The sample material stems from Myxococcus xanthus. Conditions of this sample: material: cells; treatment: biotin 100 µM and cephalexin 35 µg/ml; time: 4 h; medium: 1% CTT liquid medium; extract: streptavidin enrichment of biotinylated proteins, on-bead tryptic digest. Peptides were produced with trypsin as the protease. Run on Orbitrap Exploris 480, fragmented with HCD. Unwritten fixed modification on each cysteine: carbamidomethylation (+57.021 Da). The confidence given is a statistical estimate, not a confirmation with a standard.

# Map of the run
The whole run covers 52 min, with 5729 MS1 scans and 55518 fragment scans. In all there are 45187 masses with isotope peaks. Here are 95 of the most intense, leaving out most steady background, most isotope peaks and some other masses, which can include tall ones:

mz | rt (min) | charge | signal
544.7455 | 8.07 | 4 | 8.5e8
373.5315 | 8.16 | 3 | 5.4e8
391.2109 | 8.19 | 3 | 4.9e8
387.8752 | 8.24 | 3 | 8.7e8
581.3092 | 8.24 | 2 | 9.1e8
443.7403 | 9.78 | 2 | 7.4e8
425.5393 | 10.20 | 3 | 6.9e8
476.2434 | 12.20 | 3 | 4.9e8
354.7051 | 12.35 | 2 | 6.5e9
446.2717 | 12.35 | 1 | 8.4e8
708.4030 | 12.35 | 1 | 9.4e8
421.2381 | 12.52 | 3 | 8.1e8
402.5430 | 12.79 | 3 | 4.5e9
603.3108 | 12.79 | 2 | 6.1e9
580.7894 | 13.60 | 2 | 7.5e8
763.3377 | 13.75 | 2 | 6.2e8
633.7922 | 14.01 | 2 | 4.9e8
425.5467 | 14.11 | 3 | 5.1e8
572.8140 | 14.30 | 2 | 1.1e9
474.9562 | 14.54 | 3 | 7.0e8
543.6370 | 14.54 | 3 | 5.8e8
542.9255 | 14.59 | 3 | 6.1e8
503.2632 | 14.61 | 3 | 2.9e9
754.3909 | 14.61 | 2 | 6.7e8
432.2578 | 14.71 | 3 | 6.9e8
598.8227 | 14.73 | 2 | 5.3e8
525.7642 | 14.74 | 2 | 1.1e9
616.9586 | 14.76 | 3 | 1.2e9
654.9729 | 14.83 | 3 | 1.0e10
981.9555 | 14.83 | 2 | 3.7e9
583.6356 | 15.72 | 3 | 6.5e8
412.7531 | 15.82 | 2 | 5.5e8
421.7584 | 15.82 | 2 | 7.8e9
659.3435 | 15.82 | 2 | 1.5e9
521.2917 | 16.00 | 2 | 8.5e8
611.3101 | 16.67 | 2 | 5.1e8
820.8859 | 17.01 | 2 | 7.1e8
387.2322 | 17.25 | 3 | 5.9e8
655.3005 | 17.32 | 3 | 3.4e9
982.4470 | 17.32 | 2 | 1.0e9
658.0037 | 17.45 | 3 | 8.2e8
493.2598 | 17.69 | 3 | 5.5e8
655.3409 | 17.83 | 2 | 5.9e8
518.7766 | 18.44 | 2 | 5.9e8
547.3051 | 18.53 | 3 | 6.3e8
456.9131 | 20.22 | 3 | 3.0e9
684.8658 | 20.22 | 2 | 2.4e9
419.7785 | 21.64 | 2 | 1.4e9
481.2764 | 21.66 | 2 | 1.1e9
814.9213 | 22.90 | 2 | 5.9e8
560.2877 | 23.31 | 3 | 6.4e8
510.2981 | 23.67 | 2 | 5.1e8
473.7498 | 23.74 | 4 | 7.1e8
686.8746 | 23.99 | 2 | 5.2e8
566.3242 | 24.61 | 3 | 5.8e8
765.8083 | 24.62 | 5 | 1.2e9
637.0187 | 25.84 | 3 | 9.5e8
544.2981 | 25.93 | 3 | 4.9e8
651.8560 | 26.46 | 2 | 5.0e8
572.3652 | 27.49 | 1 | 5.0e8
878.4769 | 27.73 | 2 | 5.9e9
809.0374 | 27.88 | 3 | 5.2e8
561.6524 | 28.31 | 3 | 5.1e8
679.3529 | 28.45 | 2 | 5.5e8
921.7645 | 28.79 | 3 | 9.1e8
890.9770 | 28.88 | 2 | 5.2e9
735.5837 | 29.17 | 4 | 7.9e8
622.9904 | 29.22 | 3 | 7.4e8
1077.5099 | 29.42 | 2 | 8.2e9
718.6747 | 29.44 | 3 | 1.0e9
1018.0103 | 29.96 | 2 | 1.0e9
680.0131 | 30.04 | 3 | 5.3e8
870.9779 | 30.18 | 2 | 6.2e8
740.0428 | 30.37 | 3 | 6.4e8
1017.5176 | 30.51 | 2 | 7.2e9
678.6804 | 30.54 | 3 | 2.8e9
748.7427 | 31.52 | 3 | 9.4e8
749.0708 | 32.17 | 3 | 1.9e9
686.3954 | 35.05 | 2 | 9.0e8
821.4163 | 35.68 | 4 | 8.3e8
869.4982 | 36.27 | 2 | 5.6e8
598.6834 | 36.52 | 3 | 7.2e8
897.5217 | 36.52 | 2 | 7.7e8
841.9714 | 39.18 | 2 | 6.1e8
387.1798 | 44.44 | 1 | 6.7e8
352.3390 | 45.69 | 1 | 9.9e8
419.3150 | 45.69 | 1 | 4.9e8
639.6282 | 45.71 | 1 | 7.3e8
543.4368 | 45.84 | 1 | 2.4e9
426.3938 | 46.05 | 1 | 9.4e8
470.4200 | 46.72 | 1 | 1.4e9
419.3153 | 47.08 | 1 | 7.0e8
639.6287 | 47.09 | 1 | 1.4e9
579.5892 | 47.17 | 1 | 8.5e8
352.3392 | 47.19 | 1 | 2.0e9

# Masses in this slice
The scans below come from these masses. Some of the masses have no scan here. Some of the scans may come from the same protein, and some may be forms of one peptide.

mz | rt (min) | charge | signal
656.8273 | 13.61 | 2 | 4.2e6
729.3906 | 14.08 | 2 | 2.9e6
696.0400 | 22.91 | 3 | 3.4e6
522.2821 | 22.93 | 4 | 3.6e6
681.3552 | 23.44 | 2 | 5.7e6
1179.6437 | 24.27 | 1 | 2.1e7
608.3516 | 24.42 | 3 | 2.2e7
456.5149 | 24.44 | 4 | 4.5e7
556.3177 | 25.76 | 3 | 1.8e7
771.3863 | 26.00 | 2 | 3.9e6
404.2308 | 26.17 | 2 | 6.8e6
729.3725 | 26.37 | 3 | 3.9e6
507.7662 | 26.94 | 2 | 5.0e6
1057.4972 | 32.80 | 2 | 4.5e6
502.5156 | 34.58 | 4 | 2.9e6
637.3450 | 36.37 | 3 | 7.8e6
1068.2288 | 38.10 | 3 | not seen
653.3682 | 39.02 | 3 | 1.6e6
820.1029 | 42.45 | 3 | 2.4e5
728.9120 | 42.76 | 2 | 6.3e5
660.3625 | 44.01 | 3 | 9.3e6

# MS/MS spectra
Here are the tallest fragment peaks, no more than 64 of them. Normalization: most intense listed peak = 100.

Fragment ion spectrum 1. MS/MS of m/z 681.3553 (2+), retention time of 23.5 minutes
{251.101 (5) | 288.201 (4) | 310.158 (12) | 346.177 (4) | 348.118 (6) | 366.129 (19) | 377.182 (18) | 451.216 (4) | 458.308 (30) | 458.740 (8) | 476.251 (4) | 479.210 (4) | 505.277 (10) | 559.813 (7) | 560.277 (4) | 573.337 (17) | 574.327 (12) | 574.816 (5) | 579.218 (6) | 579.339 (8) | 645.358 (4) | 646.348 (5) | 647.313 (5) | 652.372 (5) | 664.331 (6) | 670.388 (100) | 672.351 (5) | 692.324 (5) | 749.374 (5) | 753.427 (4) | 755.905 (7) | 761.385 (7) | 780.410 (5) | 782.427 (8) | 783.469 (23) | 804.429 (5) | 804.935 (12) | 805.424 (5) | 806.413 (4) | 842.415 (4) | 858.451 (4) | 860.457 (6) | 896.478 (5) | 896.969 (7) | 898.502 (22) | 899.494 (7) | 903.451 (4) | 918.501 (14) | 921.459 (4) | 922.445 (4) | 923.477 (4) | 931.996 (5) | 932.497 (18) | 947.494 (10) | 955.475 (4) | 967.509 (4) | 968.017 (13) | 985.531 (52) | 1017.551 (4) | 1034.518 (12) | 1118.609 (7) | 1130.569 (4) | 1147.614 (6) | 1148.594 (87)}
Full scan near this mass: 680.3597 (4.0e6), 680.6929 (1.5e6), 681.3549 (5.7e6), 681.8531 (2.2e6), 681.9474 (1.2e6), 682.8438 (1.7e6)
Assignment: VDLSSVDAVTMPK
Confidence: probable, 90%
Close rivals: none found
Assignments: 476.251 y4; 646.348 y6; 672.351 precursor-H2O 2+; 761.385 y7; 860.457 y8; 947.494 y9; 1034.518 y10; 1130.569 y11-NH3; 1147.614 y11

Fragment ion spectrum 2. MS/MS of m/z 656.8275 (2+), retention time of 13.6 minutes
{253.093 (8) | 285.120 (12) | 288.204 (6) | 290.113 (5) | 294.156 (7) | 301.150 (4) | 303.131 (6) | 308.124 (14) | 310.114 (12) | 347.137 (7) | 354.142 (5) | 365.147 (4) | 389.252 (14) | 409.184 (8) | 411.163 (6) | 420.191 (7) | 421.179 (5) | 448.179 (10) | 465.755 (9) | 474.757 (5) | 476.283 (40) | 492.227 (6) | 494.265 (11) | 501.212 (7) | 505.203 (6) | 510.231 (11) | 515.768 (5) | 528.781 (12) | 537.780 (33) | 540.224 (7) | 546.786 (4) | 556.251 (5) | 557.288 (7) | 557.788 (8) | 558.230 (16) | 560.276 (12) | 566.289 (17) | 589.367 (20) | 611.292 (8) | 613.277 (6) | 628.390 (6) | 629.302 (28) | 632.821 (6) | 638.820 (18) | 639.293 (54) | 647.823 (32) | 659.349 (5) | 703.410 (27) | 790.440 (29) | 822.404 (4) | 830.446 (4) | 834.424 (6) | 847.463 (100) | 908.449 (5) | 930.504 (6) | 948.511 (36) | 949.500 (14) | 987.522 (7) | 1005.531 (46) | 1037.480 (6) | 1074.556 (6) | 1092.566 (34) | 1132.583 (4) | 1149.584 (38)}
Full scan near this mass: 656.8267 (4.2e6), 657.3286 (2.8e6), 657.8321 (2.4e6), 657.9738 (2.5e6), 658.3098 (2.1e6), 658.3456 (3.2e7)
Assignment: YGSGTGSNLSTIR
Confidence: secure, 99%
Close rivals: none found
Assignments: 288.204 y2; 290.113 b3-H2O; 303.131 int(GSGT); 308.124 b3; 347.137 b4-H2O; 365.147 b4; 389.252 y3; 448.179 b5-H2O; 465.755 y9-H2O 2+; 474.757 y9 2+; 476.283 y4; 494.265 y10-H2O 2+; 505.203 b6-H2O; 537.780 y11-H2O 2+; 546.786 y11 2+; 566.289 y12-H2O 2+; 589.367 y5; 647.823 precursor-H2O 2+; 703.410 y6; 790.440 y7; 830.446 y8-NH3; 847.463 y8; 930.504 y9-H2O; 948.511 y9; 987.522 y10-H2O; 1005.531 y10; 1074.556 y11-H2O; 1092.566 y11; 1149.584 y12

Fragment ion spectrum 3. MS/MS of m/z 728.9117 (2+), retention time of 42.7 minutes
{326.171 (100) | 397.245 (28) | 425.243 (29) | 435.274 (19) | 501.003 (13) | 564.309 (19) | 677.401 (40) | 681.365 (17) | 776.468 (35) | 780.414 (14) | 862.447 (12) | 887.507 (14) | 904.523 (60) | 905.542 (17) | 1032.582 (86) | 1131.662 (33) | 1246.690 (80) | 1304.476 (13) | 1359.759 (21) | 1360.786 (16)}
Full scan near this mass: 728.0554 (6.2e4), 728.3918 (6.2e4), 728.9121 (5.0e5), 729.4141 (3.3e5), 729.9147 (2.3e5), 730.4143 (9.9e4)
Assignment: PLDVQQVLELFR
Confidence: secure, 99%
Close rivals: none found
Assignments: 326.171 b3; 397.245 a4; 425.243 b4; 435.274 y3; 564.309 y4; 677.401 y5; 681.365 b6; 776.468 y6; 780.414 b7; 887.507 y7-NH3; 904.523 y7; 1032.582 y8; 1131.662 y9; 1246.690 y10; 1359.759 y11

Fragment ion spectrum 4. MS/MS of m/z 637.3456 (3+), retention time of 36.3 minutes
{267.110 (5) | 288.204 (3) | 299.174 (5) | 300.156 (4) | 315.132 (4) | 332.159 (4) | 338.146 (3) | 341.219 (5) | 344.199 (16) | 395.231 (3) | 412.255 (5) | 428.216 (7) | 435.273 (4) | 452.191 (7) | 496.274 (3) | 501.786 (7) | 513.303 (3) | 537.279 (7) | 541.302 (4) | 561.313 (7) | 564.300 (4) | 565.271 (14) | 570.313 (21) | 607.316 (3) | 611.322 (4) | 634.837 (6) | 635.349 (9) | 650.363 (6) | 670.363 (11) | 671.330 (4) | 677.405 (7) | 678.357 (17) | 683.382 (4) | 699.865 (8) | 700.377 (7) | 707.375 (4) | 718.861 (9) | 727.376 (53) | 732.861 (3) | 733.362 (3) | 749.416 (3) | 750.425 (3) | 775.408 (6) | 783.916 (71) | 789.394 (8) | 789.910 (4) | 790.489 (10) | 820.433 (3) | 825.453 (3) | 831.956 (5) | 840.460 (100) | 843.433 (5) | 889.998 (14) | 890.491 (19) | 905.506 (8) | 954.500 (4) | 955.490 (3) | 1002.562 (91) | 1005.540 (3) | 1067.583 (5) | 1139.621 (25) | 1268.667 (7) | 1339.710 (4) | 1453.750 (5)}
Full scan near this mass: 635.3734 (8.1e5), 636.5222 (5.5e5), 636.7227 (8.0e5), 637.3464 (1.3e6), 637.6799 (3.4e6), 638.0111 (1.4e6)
Assignment: MVILNAEHPDILEFIR
Confidence: secure, 99%
Close rivals: none found
Assignments: 267.110 int(EH); 288.204 y2; 299.174 int(LNA); 315.132 int(NAE); 338.146 int(AEH); 341.219 int(ILN); 344.199 b3; 412.255 int(ILNA); 428.216 int(LNAE); 435.273 y3; 452.191 int(NAEH); 501.786 y8 2+; 561.313 y9-H2O 2+; 570.313 y9 2+; 634.837 y10 2+; 670.363 y11 2+; 677.405 y5; 718.861 y12-NH3 2+; 727.376 y12 2+; 775.408 y13-NH3 2+; 783.916 y13 2+; 790.489 y6; 831.956 y14-NH3 2+; 840.460 y14 2+; 889.998 y15 2+; 905.506 y7; 1002.562 y8; 1139.621 y9; 1268.667 y10; 1339.710 y11; 1453.750 y12

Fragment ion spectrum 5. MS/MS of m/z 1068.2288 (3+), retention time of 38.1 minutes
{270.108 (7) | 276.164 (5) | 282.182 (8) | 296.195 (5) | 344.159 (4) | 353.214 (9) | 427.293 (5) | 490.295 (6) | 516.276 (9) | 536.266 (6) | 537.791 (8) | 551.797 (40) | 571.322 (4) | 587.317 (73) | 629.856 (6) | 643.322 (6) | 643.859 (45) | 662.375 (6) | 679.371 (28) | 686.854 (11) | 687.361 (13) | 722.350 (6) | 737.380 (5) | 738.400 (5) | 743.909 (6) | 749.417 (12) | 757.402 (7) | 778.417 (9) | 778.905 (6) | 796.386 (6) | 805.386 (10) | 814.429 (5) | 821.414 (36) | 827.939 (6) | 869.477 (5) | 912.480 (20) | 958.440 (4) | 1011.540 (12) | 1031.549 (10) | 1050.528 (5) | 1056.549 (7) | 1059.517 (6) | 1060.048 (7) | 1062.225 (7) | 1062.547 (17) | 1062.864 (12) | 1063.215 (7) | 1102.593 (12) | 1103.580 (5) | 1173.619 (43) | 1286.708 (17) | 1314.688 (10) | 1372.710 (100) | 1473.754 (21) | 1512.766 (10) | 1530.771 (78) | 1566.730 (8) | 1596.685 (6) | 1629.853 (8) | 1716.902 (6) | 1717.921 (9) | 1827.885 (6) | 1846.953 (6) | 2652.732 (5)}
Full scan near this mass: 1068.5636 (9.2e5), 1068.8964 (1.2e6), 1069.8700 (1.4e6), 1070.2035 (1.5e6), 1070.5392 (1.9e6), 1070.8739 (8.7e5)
Assignment: GVLHAEDVPLAAIAESVGTPTYVYSTATLTR
Confidence: secure, 99%
Close rivals: none found
Assignments: 276.164 y2; 282.182 int(PLA); 353.214 int(PLAA); 490.295 y4; 516.276 b10 2+; 551.797 b11 2+; 587.317 b12 2+; 643.859 b13 2+; 662.375 y6; 679.371 b14 2+; 686.854 y12 2+; 687.361 y12 2+ iso1; 722.350 b7; 737.380 y13 2+; 743.909 b15 2+; 749.417 y7; 778.417 b16-H2O 2+; 821.414 b8; 827.939 b17-H2O 2+; 912.480 y8; 1011.540 y9; 1031.549 b10; 1062.225 precursor-H2O 3+; 1062.547 precursor-NH3 3+; 1102.593 b11; 1173.619 b12; 1286.708 b13; 1372.710 y12; 1473.754 y13; 1512.766 y14-H2O; 1530.771 y14; 1629.853 y15; 1716.902 y16; 1827.885 y17-H2O

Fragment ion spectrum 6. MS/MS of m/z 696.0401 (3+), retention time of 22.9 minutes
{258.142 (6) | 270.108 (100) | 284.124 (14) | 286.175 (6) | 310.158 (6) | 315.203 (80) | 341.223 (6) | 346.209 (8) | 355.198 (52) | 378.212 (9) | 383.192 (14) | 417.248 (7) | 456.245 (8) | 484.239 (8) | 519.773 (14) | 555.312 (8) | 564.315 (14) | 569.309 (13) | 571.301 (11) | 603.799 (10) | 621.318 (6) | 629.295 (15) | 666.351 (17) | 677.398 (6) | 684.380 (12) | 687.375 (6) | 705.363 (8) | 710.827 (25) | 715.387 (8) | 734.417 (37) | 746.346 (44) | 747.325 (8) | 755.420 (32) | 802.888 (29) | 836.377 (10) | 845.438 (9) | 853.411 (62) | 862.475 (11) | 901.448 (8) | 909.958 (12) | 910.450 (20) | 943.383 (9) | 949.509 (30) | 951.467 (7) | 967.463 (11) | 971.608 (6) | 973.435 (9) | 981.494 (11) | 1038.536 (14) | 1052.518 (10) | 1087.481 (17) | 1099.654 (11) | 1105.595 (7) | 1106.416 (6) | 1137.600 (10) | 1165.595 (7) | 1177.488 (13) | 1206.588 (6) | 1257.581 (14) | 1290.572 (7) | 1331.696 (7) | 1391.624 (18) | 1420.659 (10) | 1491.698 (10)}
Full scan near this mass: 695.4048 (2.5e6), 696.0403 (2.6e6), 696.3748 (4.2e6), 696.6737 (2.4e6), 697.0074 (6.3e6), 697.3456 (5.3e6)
Assignment: KAAYHIAPEGVSQGLFAAQK
Confidence: secure, 99%
Close rivals: none found
Assignments: 258.142 y2-NH3; 284.124 int(PEG); 346.209 y3; 378.212 b7 2+; 417.248 y4; 519.773 b10 2+; 564.315 y5; 569.309 b11 2+; 571.301 b5; 666.351 y13 2+; 677.398 y6; 684.380 b6; 705.363 b14 2+; 734.417 y7; 755.420 b7; 845.438 y8-NH3; 862.475 y8; 949.509 y9; 1038.536 b10; 1105.595 y11; 1137.600 b11; 1331.696 y13
Looks chimeric with: GPDITIAYGINHNEYDPAK/3 at m/z 696.67, with 270.108 b3; 315.203 y3; 383.192 b4; 484.239 b5; 836.377 y7; 973.435 y8; 1087.481 y9; 1257.581 y11

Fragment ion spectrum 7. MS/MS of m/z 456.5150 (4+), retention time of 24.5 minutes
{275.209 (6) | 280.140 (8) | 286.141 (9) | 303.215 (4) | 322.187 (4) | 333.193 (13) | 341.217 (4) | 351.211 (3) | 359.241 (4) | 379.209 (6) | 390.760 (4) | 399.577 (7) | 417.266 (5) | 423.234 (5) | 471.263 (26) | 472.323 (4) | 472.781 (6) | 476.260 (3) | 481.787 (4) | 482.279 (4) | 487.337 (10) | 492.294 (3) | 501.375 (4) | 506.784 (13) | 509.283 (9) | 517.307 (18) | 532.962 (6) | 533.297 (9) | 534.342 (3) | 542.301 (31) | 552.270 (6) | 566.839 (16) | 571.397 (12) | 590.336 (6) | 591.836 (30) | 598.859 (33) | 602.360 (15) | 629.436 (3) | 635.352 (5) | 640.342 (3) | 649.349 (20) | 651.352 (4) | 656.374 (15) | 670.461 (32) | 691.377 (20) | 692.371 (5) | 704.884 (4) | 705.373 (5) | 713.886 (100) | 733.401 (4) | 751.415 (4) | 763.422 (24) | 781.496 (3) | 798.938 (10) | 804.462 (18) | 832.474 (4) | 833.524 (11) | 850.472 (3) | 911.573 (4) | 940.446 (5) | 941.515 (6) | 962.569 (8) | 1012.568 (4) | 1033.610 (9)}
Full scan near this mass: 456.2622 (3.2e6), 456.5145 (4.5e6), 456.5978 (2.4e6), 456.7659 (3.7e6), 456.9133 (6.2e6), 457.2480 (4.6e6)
Assignment: LLAVDDERPVLDAIKR
Confidence: secure, 99%
Close rivals: none found
Assignments: 286.141 int(AVD); 303.215 y2; 399.577 y10 3+; 476.260 y12 3+; 487.337 y4; 509.283 y13 3+; 532.962 y14 3+; 533.297 y14 3+ iso1; 534.342 y9 2+; 598.859 y10 2+; 602.360 y5; 656.374 y11 2+; 704.884 y12-H2O 2+; 705.373 y12-NH3 2+; 713.886 y12 2+; 763.422 y13 2+; 798.938 y14 2+; 911.573 y8
Looks chimeric with: YAVAEGFQLLKK/3 at m/z 456.26, with 275.209 y2; 501.375 y4; 629.436 y5; 833.524 y7; 962.569 y8; 1033.610 y9

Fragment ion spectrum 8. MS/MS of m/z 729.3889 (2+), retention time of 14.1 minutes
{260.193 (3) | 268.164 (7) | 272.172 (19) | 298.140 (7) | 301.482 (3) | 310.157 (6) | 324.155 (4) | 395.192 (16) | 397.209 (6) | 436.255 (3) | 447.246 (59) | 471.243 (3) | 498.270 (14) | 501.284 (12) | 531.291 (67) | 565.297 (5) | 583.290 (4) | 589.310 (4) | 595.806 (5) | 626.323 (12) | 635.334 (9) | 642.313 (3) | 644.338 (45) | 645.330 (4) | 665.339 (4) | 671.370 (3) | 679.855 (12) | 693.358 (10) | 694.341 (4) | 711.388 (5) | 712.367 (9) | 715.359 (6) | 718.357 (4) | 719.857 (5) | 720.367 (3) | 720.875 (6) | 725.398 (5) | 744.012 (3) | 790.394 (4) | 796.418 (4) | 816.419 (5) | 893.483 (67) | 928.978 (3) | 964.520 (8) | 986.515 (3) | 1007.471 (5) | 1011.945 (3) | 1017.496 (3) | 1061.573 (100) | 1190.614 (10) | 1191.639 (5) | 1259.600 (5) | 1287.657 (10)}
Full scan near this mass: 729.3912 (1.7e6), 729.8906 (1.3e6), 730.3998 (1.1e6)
Assignment: VAPEPAPAVQPEPR
Confidence: secure, 99%
Close rivals: none found
Assignments: 268.164 b3; 272.172 y2; 298.140 int(APE); 324.155 int(PEP); 395.192 int(APEP); 397.209 b4; 436.255 int(PAPAV); 447.246 y8 2+; 498.270 y4; 531.291 y10 2+; 565.297 b6; 595.806 y11 2+; 626.323 y5; 635.334 y12-H2O 2+; 644.338 y12 2+; 679.855 y13 2+; 720.875 precursor-NH3 2+; 725.398 y6; 893.483 y8; 964.520 y9; 1061.573 y10; 1190.614 y11; 1287.657 y12

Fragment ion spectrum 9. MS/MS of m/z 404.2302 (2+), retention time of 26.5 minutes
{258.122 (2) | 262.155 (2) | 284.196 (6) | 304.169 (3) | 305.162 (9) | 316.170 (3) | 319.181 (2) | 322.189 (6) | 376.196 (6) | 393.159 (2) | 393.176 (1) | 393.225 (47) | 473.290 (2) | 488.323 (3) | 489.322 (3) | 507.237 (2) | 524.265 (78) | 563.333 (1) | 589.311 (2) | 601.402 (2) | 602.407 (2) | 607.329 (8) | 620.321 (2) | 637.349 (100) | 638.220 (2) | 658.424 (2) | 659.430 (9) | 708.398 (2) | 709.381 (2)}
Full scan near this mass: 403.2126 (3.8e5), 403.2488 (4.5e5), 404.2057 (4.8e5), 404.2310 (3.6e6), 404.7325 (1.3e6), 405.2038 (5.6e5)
Assignment: GILMAFR
Confidence: secure, 99%
Close rivals: none found
Assignments: 284.196 b3; 305.162 y2-NH3; 316.170 int(LMA); 319.181 y5 2+; 322.189 y2; 376.196 y3-NH3; 393.225 y3; 507.237 y4-NH3; 524.265 y4; 620.321 y5-NH3; 637.349 y5

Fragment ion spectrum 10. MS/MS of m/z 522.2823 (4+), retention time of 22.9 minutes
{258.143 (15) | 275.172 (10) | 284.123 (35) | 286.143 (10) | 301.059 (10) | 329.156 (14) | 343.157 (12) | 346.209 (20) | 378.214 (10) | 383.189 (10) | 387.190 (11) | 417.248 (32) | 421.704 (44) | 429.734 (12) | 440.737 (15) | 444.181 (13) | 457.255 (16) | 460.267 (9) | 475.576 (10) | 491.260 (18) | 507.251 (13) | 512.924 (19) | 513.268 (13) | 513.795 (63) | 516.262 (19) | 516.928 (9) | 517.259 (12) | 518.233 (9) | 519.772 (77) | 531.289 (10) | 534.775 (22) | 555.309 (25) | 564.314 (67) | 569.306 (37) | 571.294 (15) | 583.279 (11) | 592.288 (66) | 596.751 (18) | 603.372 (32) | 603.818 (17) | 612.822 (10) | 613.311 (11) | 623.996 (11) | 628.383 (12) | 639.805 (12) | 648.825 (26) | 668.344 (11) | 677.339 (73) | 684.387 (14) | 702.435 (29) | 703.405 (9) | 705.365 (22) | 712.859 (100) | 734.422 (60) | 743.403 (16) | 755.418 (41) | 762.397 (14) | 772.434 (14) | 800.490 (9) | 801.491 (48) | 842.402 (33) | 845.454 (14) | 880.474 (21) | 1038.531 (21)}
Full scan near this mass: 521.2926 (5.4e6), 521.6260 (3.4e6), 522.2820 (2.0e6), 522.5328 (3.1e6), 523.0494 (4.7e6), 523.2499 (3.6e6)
Same neutral mass as scan 6, in a different charge state and at about the same time. Recurring here: that scan's b10, b10 2+, b11 2+, b14 2+, y3, y4, y5 and y7.
Assignment: KAAYHIAPEGVSQGLFAAQK
Confidence: secure, 99%
Close rivals: none found
Assignments: 258.143 y2-NH3; 275.172 y2; 284.123 int(PEG); 346.209 y3; 378.214 b7 2+; 417.248 y4; 491.260 b9 2+; 519.772 b10 2+; 564.314 y5; 569.306 b11 2+; 571.294 b5; 603.818 b12-H2O 2+; 612.822 b12 2+; 668.344 b13-NH3 2+; 684.387 b6; 705.365 b14 2+; 734.422 y7; 755.418 b7; 845.454 y8-NH3; 1038.531 b10

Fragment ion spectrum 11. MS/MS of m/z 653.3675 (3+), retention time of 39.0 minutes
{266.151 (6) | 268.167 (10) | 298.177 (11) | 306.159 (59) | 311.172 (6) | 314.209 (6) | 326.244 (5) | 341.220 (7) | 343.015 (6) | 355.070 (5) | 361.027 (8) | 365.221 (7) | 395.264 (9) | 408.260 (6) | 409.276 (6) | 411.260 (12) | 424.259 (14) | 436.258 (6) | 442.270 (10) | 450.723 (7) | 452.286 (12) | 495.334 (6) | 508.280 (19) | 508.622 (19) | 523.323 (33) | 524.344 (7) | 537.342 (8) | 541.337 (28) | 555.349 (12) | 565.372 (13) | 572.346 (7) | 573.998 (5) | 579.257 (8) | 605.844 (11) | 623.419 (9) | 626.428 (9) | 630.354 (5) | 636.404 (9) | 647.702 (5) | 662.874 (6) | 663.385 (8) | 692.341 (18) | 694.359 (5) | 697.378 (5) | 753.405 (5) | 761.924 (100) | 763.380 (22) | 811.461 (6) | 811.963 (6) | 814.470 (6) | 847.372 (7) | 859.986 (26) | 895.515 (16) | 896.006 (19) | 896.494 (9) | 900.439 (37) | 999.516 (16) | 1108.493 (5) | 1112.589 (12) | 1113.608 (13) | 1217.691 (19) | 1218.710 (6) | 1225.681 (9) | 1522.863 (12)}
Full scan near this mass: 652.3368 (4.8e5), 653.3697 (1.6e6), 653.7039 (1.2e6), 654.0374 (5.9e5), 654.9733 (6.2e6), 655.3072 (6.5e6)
Assignment: APAPVPTVLLVHALTGDMR
Confidence: secure, 99%
Close rivals: none found
Assignments: 266.151 int(PAP); 268.167 int(APV); 298.177 int(VPT); 306.159 y2; 314.209 int(TVL); 326.244 int(VLL); 365.221 int(PAPV); 408.260 a5; 411.260 int(PTVL); 436.258 b5; 450.723 y8 2+; 524.344 int(PTVLL); 579.257 y5; 623.419 int(PTVLLV); 647.702 precursor-NH3 3+; 662.874 y12 2+; 692.341 y6; 753.405 y14-NH3 2+; 761.924 y14 2+; 763.380 y7; 811.461 y15 2+; 811.963 y15 2+ iso1; 859.986 y16 2+; 895.515 y17 2+; 900.439 y8; 999.516 y9; 1112.589 y10; 1225.681 y11; 1522.863 y14

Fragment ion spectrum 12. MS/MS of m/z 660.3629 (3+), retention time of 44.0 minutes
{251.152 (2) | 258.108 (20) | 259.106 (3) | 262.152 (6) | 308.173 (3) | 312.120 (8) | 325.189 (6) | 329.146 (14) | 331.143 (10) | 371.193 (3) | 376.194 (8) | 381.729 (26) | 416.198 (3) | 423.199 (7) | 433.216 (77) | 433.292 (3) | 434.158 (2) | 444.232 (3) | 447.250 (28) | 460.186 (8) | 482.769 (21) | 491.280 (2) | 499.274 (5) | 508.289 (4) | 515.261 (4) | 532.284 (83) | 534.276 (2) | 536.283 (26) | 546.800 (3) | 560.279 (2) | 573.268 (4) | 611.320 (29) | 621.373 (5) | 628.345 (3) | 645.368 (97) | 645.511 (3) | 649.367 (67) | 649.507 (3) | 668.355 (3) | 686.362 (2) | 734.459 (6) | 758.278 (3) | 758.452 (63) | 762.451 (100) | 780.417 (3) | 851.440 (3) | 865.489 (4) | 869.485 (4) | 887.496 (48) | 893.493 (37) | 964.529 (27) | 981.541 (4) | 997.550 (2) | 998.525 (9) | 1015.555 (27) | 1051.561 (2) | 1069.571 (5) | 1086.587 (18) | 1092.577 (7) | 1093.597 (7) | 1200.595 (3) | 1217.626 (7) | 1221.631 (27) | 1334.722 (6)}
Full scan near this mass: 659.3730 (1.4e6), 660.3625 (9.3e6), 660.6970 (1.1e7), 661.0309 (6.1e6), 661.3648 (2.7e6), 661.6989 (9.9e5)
Assignment: HAVDILLMAQEIIVGNSR
Confidence: secure, 99%
Close rivals: none found
Assignments: 258.108 int(QE); 259.106 int(GNS); 262.152 y2; 308.173 b3; 325.189 b6 2+; 329.146 int(AQE); 331.143 int(MAQ); 371.193 int(QEI); 376.194 y3; 381.729 b7 2+; 423.199 b4; 433.216 y4; 447.250 b8 2+; 460.186 int(MAQE); 482.769 b9 2+; 499.274 y9-H2O 2+; 508.289 a5; 515.261 y5-NH3; 532.284 y5; 536.283 b5; 546.800 b10 2+; 611.320 b11 2+; 621.373 a6; 628.345 y6-NH3; 645.368 y6; 649.367 b6; 734.459 a7; 758.452 y7; 762.451 b7; 869.485 y8-H2O; 887.496 y8; 893.493 b8; 964.529 b9; 997.550 y9-H2O; 998.525 y9-NH3; 1015.555 y9; 1069.571 y10-NH3; 1086.587 y10; 1200.595 y11-NH3; 1217.626 y11; 1221.631 b11; 1334.722 b12

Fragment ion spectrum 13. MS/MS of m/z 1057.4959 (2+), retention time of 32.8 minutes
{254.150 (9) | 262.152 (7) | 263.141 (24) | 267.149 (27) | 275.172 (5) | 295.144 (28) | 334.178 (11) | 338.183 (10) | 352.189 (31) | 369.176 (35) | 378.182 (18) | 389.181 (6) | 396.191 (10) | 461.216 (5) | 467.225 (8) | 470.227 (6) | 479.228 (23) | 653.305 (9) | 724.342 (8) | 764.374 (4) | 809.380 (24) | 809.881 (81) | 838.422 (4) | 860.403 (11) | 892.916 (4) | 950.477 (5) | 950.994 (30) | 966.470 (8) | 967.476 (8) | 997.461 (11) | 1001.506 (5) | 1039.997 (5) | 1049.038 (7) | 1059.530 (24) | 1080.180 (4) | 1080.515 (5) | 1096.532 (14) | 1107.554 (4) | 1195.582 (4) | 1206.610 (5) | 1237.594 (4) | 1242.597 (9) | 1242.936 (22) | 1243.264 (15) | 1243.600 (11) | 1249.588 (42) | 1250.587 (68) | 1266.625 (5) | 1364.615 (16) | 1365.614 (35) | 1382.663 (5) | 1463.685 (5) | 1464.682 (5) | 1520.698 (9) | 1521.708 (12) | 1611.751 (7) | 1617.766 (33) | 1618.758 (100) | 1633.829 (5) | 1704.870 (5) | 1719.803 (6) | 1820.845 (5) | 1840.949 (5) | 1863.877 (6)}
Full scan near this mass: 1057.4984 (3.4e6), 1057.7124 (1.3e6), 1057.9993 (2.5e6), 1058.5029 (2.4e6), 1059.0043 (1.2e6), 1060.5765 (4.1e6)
Assignment: FFTTPGVDPADELAWEYR
Confidence: secure, 99%
Close rivals: none found
Assignments: 254.150 int(PGV); 267.149 a2; 295.144 b2; 338.183 y2; 369.176 int(PGVD); 378.182 b3-H2O; 396.191 b3; 467.225 y3; 479.228 b4-H2O; 653.305 y4; 724.342 y5; 809.380 y14 2+; 966.470 y7; 967.476 y7 iso1; 1249.588 y10; 1364.615 y11; 1463.685 y12; 1464.682 y12 iso1; 1520.698 y13; 1521.708 y13 iso1; 1617.766 y14

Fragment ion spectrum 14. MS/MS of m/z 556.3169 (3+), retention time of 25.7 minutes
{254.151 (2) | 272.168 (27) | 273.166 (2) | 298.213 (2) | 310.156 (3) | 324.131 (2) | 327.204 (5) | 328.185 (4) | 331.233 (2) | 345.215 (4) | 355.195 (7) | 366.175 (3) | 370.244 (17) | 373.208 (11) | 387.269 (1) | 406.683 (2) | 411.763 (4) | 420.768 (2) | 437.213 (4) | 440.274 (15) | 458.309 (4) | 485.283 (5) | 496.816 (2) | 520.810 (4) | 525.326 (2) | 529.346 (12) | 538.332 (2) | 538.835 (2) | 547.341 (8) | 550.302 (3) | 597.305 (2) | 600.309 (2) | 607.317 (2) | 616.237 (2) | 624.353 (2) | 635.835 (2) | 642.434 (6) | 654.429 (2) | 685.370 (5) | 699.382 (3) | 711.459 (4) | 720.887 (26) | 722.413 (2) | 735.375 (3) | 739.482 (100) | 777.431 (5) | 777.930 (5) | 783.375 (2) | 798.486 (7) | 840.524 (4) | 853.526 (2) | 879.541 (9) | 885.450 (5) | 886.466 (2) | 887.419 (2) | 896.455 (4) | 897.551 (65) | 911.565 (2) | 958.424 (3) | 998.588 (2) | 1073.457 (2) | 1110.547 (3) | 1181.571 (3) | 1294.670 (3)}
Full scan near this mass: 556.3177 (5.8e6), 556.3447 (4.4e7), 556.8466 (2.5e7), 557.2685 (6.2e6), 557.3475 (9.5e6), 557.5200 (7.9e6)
Against scan 7, this peptide measures about 156.10 Da lighter. Shifted by that mass, divided by the ion's charge: scan 7's y4 to 331.233 (y3 here), y10 2+ to 520.810 (y9 2+ here), y12 2+ to 635.835 (y11 2+ here), y13 2+ to 685.370 (y12 2+ here), y14 2+ to 720.887 (y13 2+ here).
Assignment: LLAVDDERPVLDAIK
Confidence: probable, 90%
Close rivals: none found
Assignments: 298.213 b3; 331.233 y3; 520.810 y9 2+; 635.835 y11 2+; 685.370 y12 2+; 720.887 y13 2+; 777.431 y14 2+; 777.930 y14 2+ iso1; 911.565 y8
Looks chimeric with: TLGTPIAAIVR/2 at m/z 556.35, with 373.208 b4; 387.269 y3; 458.309 y4; 529.346 y5; 642.434 y6; 739.482 y7; 840.524 y8; 897.551 y9

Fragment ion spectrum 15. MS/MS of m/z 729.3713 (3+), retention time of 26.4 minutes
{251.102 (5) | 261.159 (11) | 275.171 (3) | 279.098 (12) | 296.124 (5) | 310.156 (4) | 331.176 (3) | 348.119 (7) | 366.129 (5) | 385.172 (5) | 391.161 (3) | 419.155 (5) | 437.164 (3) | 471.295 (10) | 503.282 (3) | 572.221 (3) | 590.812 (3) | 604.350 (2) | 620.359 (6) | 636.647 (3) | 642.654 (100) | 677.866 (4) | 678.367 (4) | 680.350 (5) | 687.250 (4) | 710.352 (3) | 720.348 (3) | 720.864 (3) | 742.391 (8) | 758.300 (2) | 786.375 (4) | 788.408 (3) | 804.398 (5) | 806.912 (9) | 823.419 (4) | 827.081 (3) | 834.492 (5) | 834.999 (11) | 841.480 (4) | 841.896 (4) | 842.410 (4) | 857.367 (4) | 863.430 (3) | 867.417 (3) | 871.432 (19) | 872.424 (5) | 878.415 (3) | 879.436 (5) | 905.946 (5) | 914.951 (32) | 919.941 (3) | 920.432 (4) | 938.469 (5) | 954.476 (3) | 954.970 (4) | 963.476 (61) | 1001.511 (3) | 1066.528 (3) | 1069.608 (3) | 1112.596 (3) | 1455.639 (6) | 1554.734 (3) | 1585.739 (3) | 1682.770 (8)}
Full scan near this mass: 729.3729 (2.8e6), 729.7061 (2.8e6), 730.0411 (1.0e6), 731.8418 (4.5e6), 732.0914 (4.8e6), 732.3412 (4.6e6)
Assignment: FLPSEEEDAVLDRVDVQPK
Confidence: secure, 99%
Close rivals: none found
Assignments: 261.159 b2; 471.295 y4; 572.221 int(PSEEE); 620.359 y11 2+; 642.654 y17 3+; 677.866 y12 2+; 678.367 y12 2+ iso1; 680.350 y18 3+; 687.250 int(PSEEED); 742.391 y13 2+; 806.912 y14 2+; 841.480 y7; 871.432 y15 2+; 905.946 y16-H2O 2+; 914.951 y16 2+; 954.476 y17-H2O 2+; 954.970 y17-NH3 2+; 963.476 y17 2+; 1069.608 y9

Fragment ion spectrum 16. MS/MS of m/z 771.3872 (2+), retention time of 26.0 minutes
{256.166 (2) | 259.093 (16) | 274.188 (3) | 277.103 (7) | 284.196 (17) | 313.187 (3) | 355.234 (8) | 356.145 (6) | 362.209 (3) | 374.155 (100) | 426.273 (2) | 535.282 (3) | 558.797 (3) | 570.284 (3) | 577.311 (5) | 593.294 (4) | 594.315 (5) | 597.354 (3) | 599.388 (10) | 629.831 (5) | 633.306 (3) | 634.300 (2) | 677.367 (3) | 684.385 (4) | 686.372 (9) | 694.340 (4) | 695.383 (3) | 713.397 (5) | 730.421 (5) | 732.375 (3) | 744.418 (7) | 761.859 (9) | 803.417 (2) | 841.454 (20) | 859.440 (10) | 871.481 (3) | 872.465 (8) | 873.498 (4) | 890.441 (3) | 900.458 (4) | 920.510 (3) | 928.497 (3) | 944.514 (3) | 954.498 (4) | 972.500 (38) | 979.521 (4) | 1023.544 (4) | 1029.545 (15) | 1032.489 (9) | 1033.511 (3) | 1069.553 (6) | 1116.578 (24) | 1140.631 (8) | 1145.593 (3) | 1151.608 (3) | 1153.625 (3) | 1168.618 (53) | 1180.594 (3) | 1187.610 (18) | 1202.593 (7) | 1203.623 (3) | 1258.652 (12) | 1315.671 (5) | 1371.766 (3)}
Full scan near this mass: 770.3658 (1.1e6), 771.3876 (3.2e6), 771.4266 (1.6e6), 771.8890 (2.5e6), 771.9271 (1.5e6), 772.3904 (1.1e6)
Assignment: TFLITHQMPVPEE
Confidence: secure, 99%
Close rivals: none found
Assignments: 259.093 y2-H2O; 277.103 y2; 356.145 y3-H2O; 362.209 b3; 374.155 y3; 535.282 b9 2+; 570.284 y5; 695.383 b6-H2O; 713.397 b6; 841.454 b7; 954.498 b8-H2O; 972.500 b8; 1069.553 b9; 1140.631 a10; 1151.608 b10-NH3; 1168.618 b10

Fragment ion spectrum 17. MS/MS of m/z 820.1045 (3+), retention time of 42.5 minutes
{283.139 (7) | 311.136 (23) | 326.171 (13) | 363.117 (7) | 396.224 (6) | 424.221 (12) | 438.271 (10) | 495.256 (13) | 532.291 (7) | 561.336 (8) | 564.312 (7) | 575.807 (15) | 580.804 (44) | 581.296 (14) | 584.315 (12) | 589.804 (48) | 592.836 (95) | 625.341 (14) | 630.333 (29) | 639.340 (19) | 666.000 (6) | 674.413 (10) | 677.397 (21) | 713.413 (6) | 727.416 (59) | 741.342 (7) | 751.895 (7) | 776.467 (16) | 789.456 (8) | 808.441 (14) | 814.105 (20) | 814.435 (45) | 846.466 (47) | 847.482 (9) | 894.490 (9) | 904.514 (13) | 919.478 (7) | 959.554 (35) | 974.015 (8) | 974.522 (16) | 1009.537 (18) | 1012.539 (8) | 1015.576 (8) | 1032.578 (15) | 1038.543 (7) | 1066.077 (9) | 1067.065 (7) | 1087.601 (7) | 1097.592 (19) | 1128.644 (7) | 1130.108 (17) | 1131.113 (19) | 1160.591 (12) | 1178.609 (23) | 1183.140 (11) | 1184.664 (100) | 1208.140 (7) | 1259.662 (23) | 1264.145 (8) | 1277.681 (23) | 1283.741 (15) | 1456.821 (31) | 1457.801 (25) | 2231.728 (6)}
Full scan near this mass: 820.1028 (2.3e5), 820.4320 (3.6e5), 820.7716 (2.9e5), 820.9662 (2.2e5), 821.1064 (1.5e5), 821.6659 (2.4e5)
Compared with scan 3, this peptide measures about 1001.48 Da heavier. Shared peaks include that scan's y4, y5, y6, y7 and y8.
Assignment: QAGALACMAKPLDVQQVLELFR
Confidence: probable, 90%
Close rivals: none found
Assignments: 311.136 b4-NH3; 326.171 int(PLD); 363.117 int(ACM); 424.221 b5-NH3; 495.256 b6-NH3; 564.312 y4; 677.397 y5; 776.467 y6; 814.105 precursor-H2O 3+; 814.435 precursor-NH3 3+; 904.514 y7; 974.015 y16 2+; 974.522 y16 2+ iso1; 1009.537 y17 2+; 1015.576 y8-NH3; 1032.578 y8; 1066.077 y18 2+; 1130.108 y20 2+; 1456.821 y12

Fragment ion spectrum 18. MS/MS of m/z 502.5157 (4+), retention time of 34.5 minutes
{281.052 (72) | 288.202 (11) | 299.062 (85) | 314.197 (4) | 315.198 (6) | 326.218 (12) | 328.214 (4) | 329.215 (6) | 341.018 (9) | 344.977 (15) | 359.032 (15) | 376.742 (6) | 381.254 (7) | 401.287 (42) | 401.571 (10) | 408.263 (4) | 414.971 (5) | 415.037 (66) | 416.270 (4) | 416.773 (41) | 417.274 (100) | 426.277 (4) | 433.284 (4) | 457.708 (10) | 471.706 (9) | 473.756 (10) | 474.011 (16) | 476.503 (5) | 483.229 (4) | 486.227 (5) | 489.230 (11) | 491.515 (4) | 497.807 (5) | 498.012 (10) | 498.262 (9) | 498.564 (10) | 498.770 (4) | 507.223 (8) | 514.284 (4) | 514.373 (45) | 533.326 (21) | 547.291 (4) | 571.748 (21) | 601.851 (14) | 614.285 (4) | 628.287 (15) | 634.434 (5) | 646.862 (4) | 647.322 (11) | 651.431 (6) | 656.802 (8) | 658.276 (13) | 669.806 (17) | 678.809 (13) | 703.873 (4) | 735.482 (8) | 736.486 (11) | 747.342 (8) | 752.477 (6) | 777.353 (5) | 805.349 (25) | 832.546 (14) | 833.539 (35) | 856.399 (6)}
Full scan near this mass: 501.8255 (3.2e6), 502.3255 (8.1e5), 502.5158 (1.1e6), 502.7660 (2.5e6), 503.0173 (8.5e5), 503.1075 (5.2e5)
Assignment: DADREAFHAELTHLLLR
Confidence: secure, 99%
Close rivals: none found
Assignments: 288.202 y2; 326.218 y5 2+; 376.742 y6 2+; 401.287 y3; 401.571 y10 3+; 433.284 y7 2+; 471.706 b8 2+; 473.756 y16 4+; 474.011 y16 4+ iso1; 497.807 y8 2+; 498.012 precursor-H2O 4+; 498.262 precursor-NH3 4+; 498.564 b13 3+; 507.223 b9 2+; 514.373 y4; 533.326 y9 2+; 571.748 b10 2+; 601.851 y10 2+; 628.287 b11 2+; 651.431 y5; 658.276 b6; 669.806 b12-H2O 2+; 678.809 b12 2+; 747.342 b13 2+; 752.477 y6; 777.353 a7; 805.349 b7

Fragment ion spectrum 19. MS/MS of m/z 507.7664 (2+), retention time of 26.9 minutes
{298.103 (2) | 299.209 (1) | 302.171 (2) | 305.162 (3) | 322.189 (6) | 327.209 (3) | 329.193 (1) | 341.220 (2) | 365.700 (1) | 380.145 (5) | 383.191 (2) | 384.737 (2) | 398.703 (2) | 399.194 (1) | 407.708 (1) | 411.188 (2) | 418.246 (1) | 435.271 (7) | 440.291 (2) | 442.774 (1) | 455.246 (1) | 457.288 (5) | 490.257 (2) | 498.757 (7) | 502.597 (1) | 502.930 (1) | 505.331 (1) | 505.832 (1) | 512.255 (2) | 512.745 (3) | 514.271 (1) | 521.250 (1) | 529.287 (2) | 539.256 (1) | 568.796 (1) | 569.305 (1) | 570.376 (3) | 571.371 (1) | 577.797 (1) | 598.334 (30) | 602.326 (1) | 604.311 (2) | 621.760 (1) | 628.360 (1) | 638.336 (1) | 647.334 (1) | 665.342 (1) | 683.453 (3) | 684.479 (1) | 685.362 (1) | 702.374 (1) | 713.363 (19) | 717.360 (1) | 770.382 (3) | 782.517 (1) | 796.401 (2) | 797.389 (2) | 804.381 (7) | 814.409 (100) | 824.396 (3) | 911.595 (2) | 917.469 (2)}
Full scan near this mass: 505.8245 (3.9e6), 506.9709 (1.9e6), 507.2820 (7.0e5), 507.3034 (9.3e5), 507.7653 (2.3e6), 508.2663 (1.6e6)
Assignment: SITDYIFR
Confidence: secure, 99%
Close rivals: none found
Assignments: 302.171 b3; 305.162 y2-NH3; 322.189 y2; 380.145 int(TDY); 398.703 y6-H2O 2+; 407.708 y6 2+; 418.246 y3-NH3; 435.271 y3; 455.246 y7-H2O 2+; 498.757 precursor-H2O 2+; 598.334 y4; 713.363 y5; 796.401 y6-H2O; 797.389 y6-NH3; 814.409 y6

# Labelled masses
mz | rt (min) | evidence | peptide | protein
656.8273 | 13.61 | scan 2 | YGSGTGSNLSTIR | Vitamin B12-dependent ribonucleotide reductase (Q1D887)
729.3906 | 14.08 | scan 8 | VAPEPAPAVQPEPR | Vitamin B12-dependent ribonucleotide reductase (Q1D887)
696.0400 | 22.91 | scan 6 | KAAYHIAPEGVSQGLFAAQK | Vitamin B12-dependent ribonucleotide reductase (Q1D887)
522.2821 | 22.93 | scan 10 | KAAYHIAPEGVSQGLFAAQK | Vitamin B12-dependent ribonucleotide reductase (Q1D887)
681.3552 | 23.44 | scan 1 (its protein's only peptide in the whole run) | VDLSSVDAVTMPK | Aerotolerance regulator BatD (A0AAE6G430) (rests on one peptide)
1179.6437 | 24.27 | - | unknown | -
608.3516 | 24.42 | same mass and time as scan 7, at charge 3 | LLAVDDERPVLDAIKR | Response regulator (A0A4Y6AXJ5)
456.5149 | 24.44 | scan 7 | LLAVDDERPVLDAIKR | Response regulator (A0A4Y6AXJ5)
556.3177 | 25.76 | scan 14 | LLAVDDERPVLDAIK | Response regulator (A0A4Y6AXJ5)
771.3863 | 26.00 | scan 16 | TFLITHQMPVPEE | Response regulator (A0A4Y6AXJ5)
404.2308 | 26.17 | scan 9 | GILMAFR | Response regulator (A0A4Y6AXJ5)
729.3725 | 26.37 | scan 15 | FLPSEEEDAVLDRVDVQPK | Vitamin B12-dependent ribonucleotide reductase (Q1D887)
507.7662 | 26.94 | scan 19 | SITDYIFR | Vitamin B12-dependent ribonucleotide reductase (Q1D887)
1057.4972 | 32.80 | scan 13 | FFTTPGVDPADELAWEYR | Vitamin B12-dependent ribonucleotide reductase (Q1D887)
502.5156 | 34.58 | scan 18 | DADREAFHAELTHLLLR | Vitamin B12-dependent ribonucleotide reductase (Q1D887)
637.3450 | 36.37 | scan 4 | MVILNAEHPDILEFIR | Vitamin B12-dependent ribonucleotide reductase (Q1D887)
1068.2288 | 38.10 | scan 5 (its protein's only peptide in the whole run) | GVLHAEDVPLAAIAESVGTPTYVYSTATLTR | lysA (rests on one peptide)
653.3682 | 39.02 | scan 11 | APAPVPTVLLVHALTGDMR | metXA
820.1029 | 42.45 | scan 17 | QAGALACMAKPLDVQQVLELFR | Response regulator (A0A4Y6AXJ5)
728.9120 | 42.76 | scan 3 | PLDVQQVLELFR | Response regulator (A0A4Y6AXJ5)
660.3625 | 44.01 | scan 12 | HAVDILLMAQEIIVGNSR | Vitamin B12-dependent ribonucleotide reductase (Q1D887)

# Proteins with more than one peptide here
- Scans 2, 4, 6, 8, 10, 12, 13, 15, 18 and 19: 9 peptides of Vitamin B12-dependent ribonucleotide reductase (MXAN_2925, Q1D887). These scans cover residues 34-51, 125-141, 190-202, 243-258, 406-423, 510-529, 728-741, 840-847 and 853-871 of its 930 residues.
- Scans 3, 7, 9, 14, 16 and 17: 6 peptides of Response regulator (BHS09_05610, A0A4Y6AXJ5). These scans cover residues 42-48, 63-75, 83-98 and 176-197 of its 206 residues.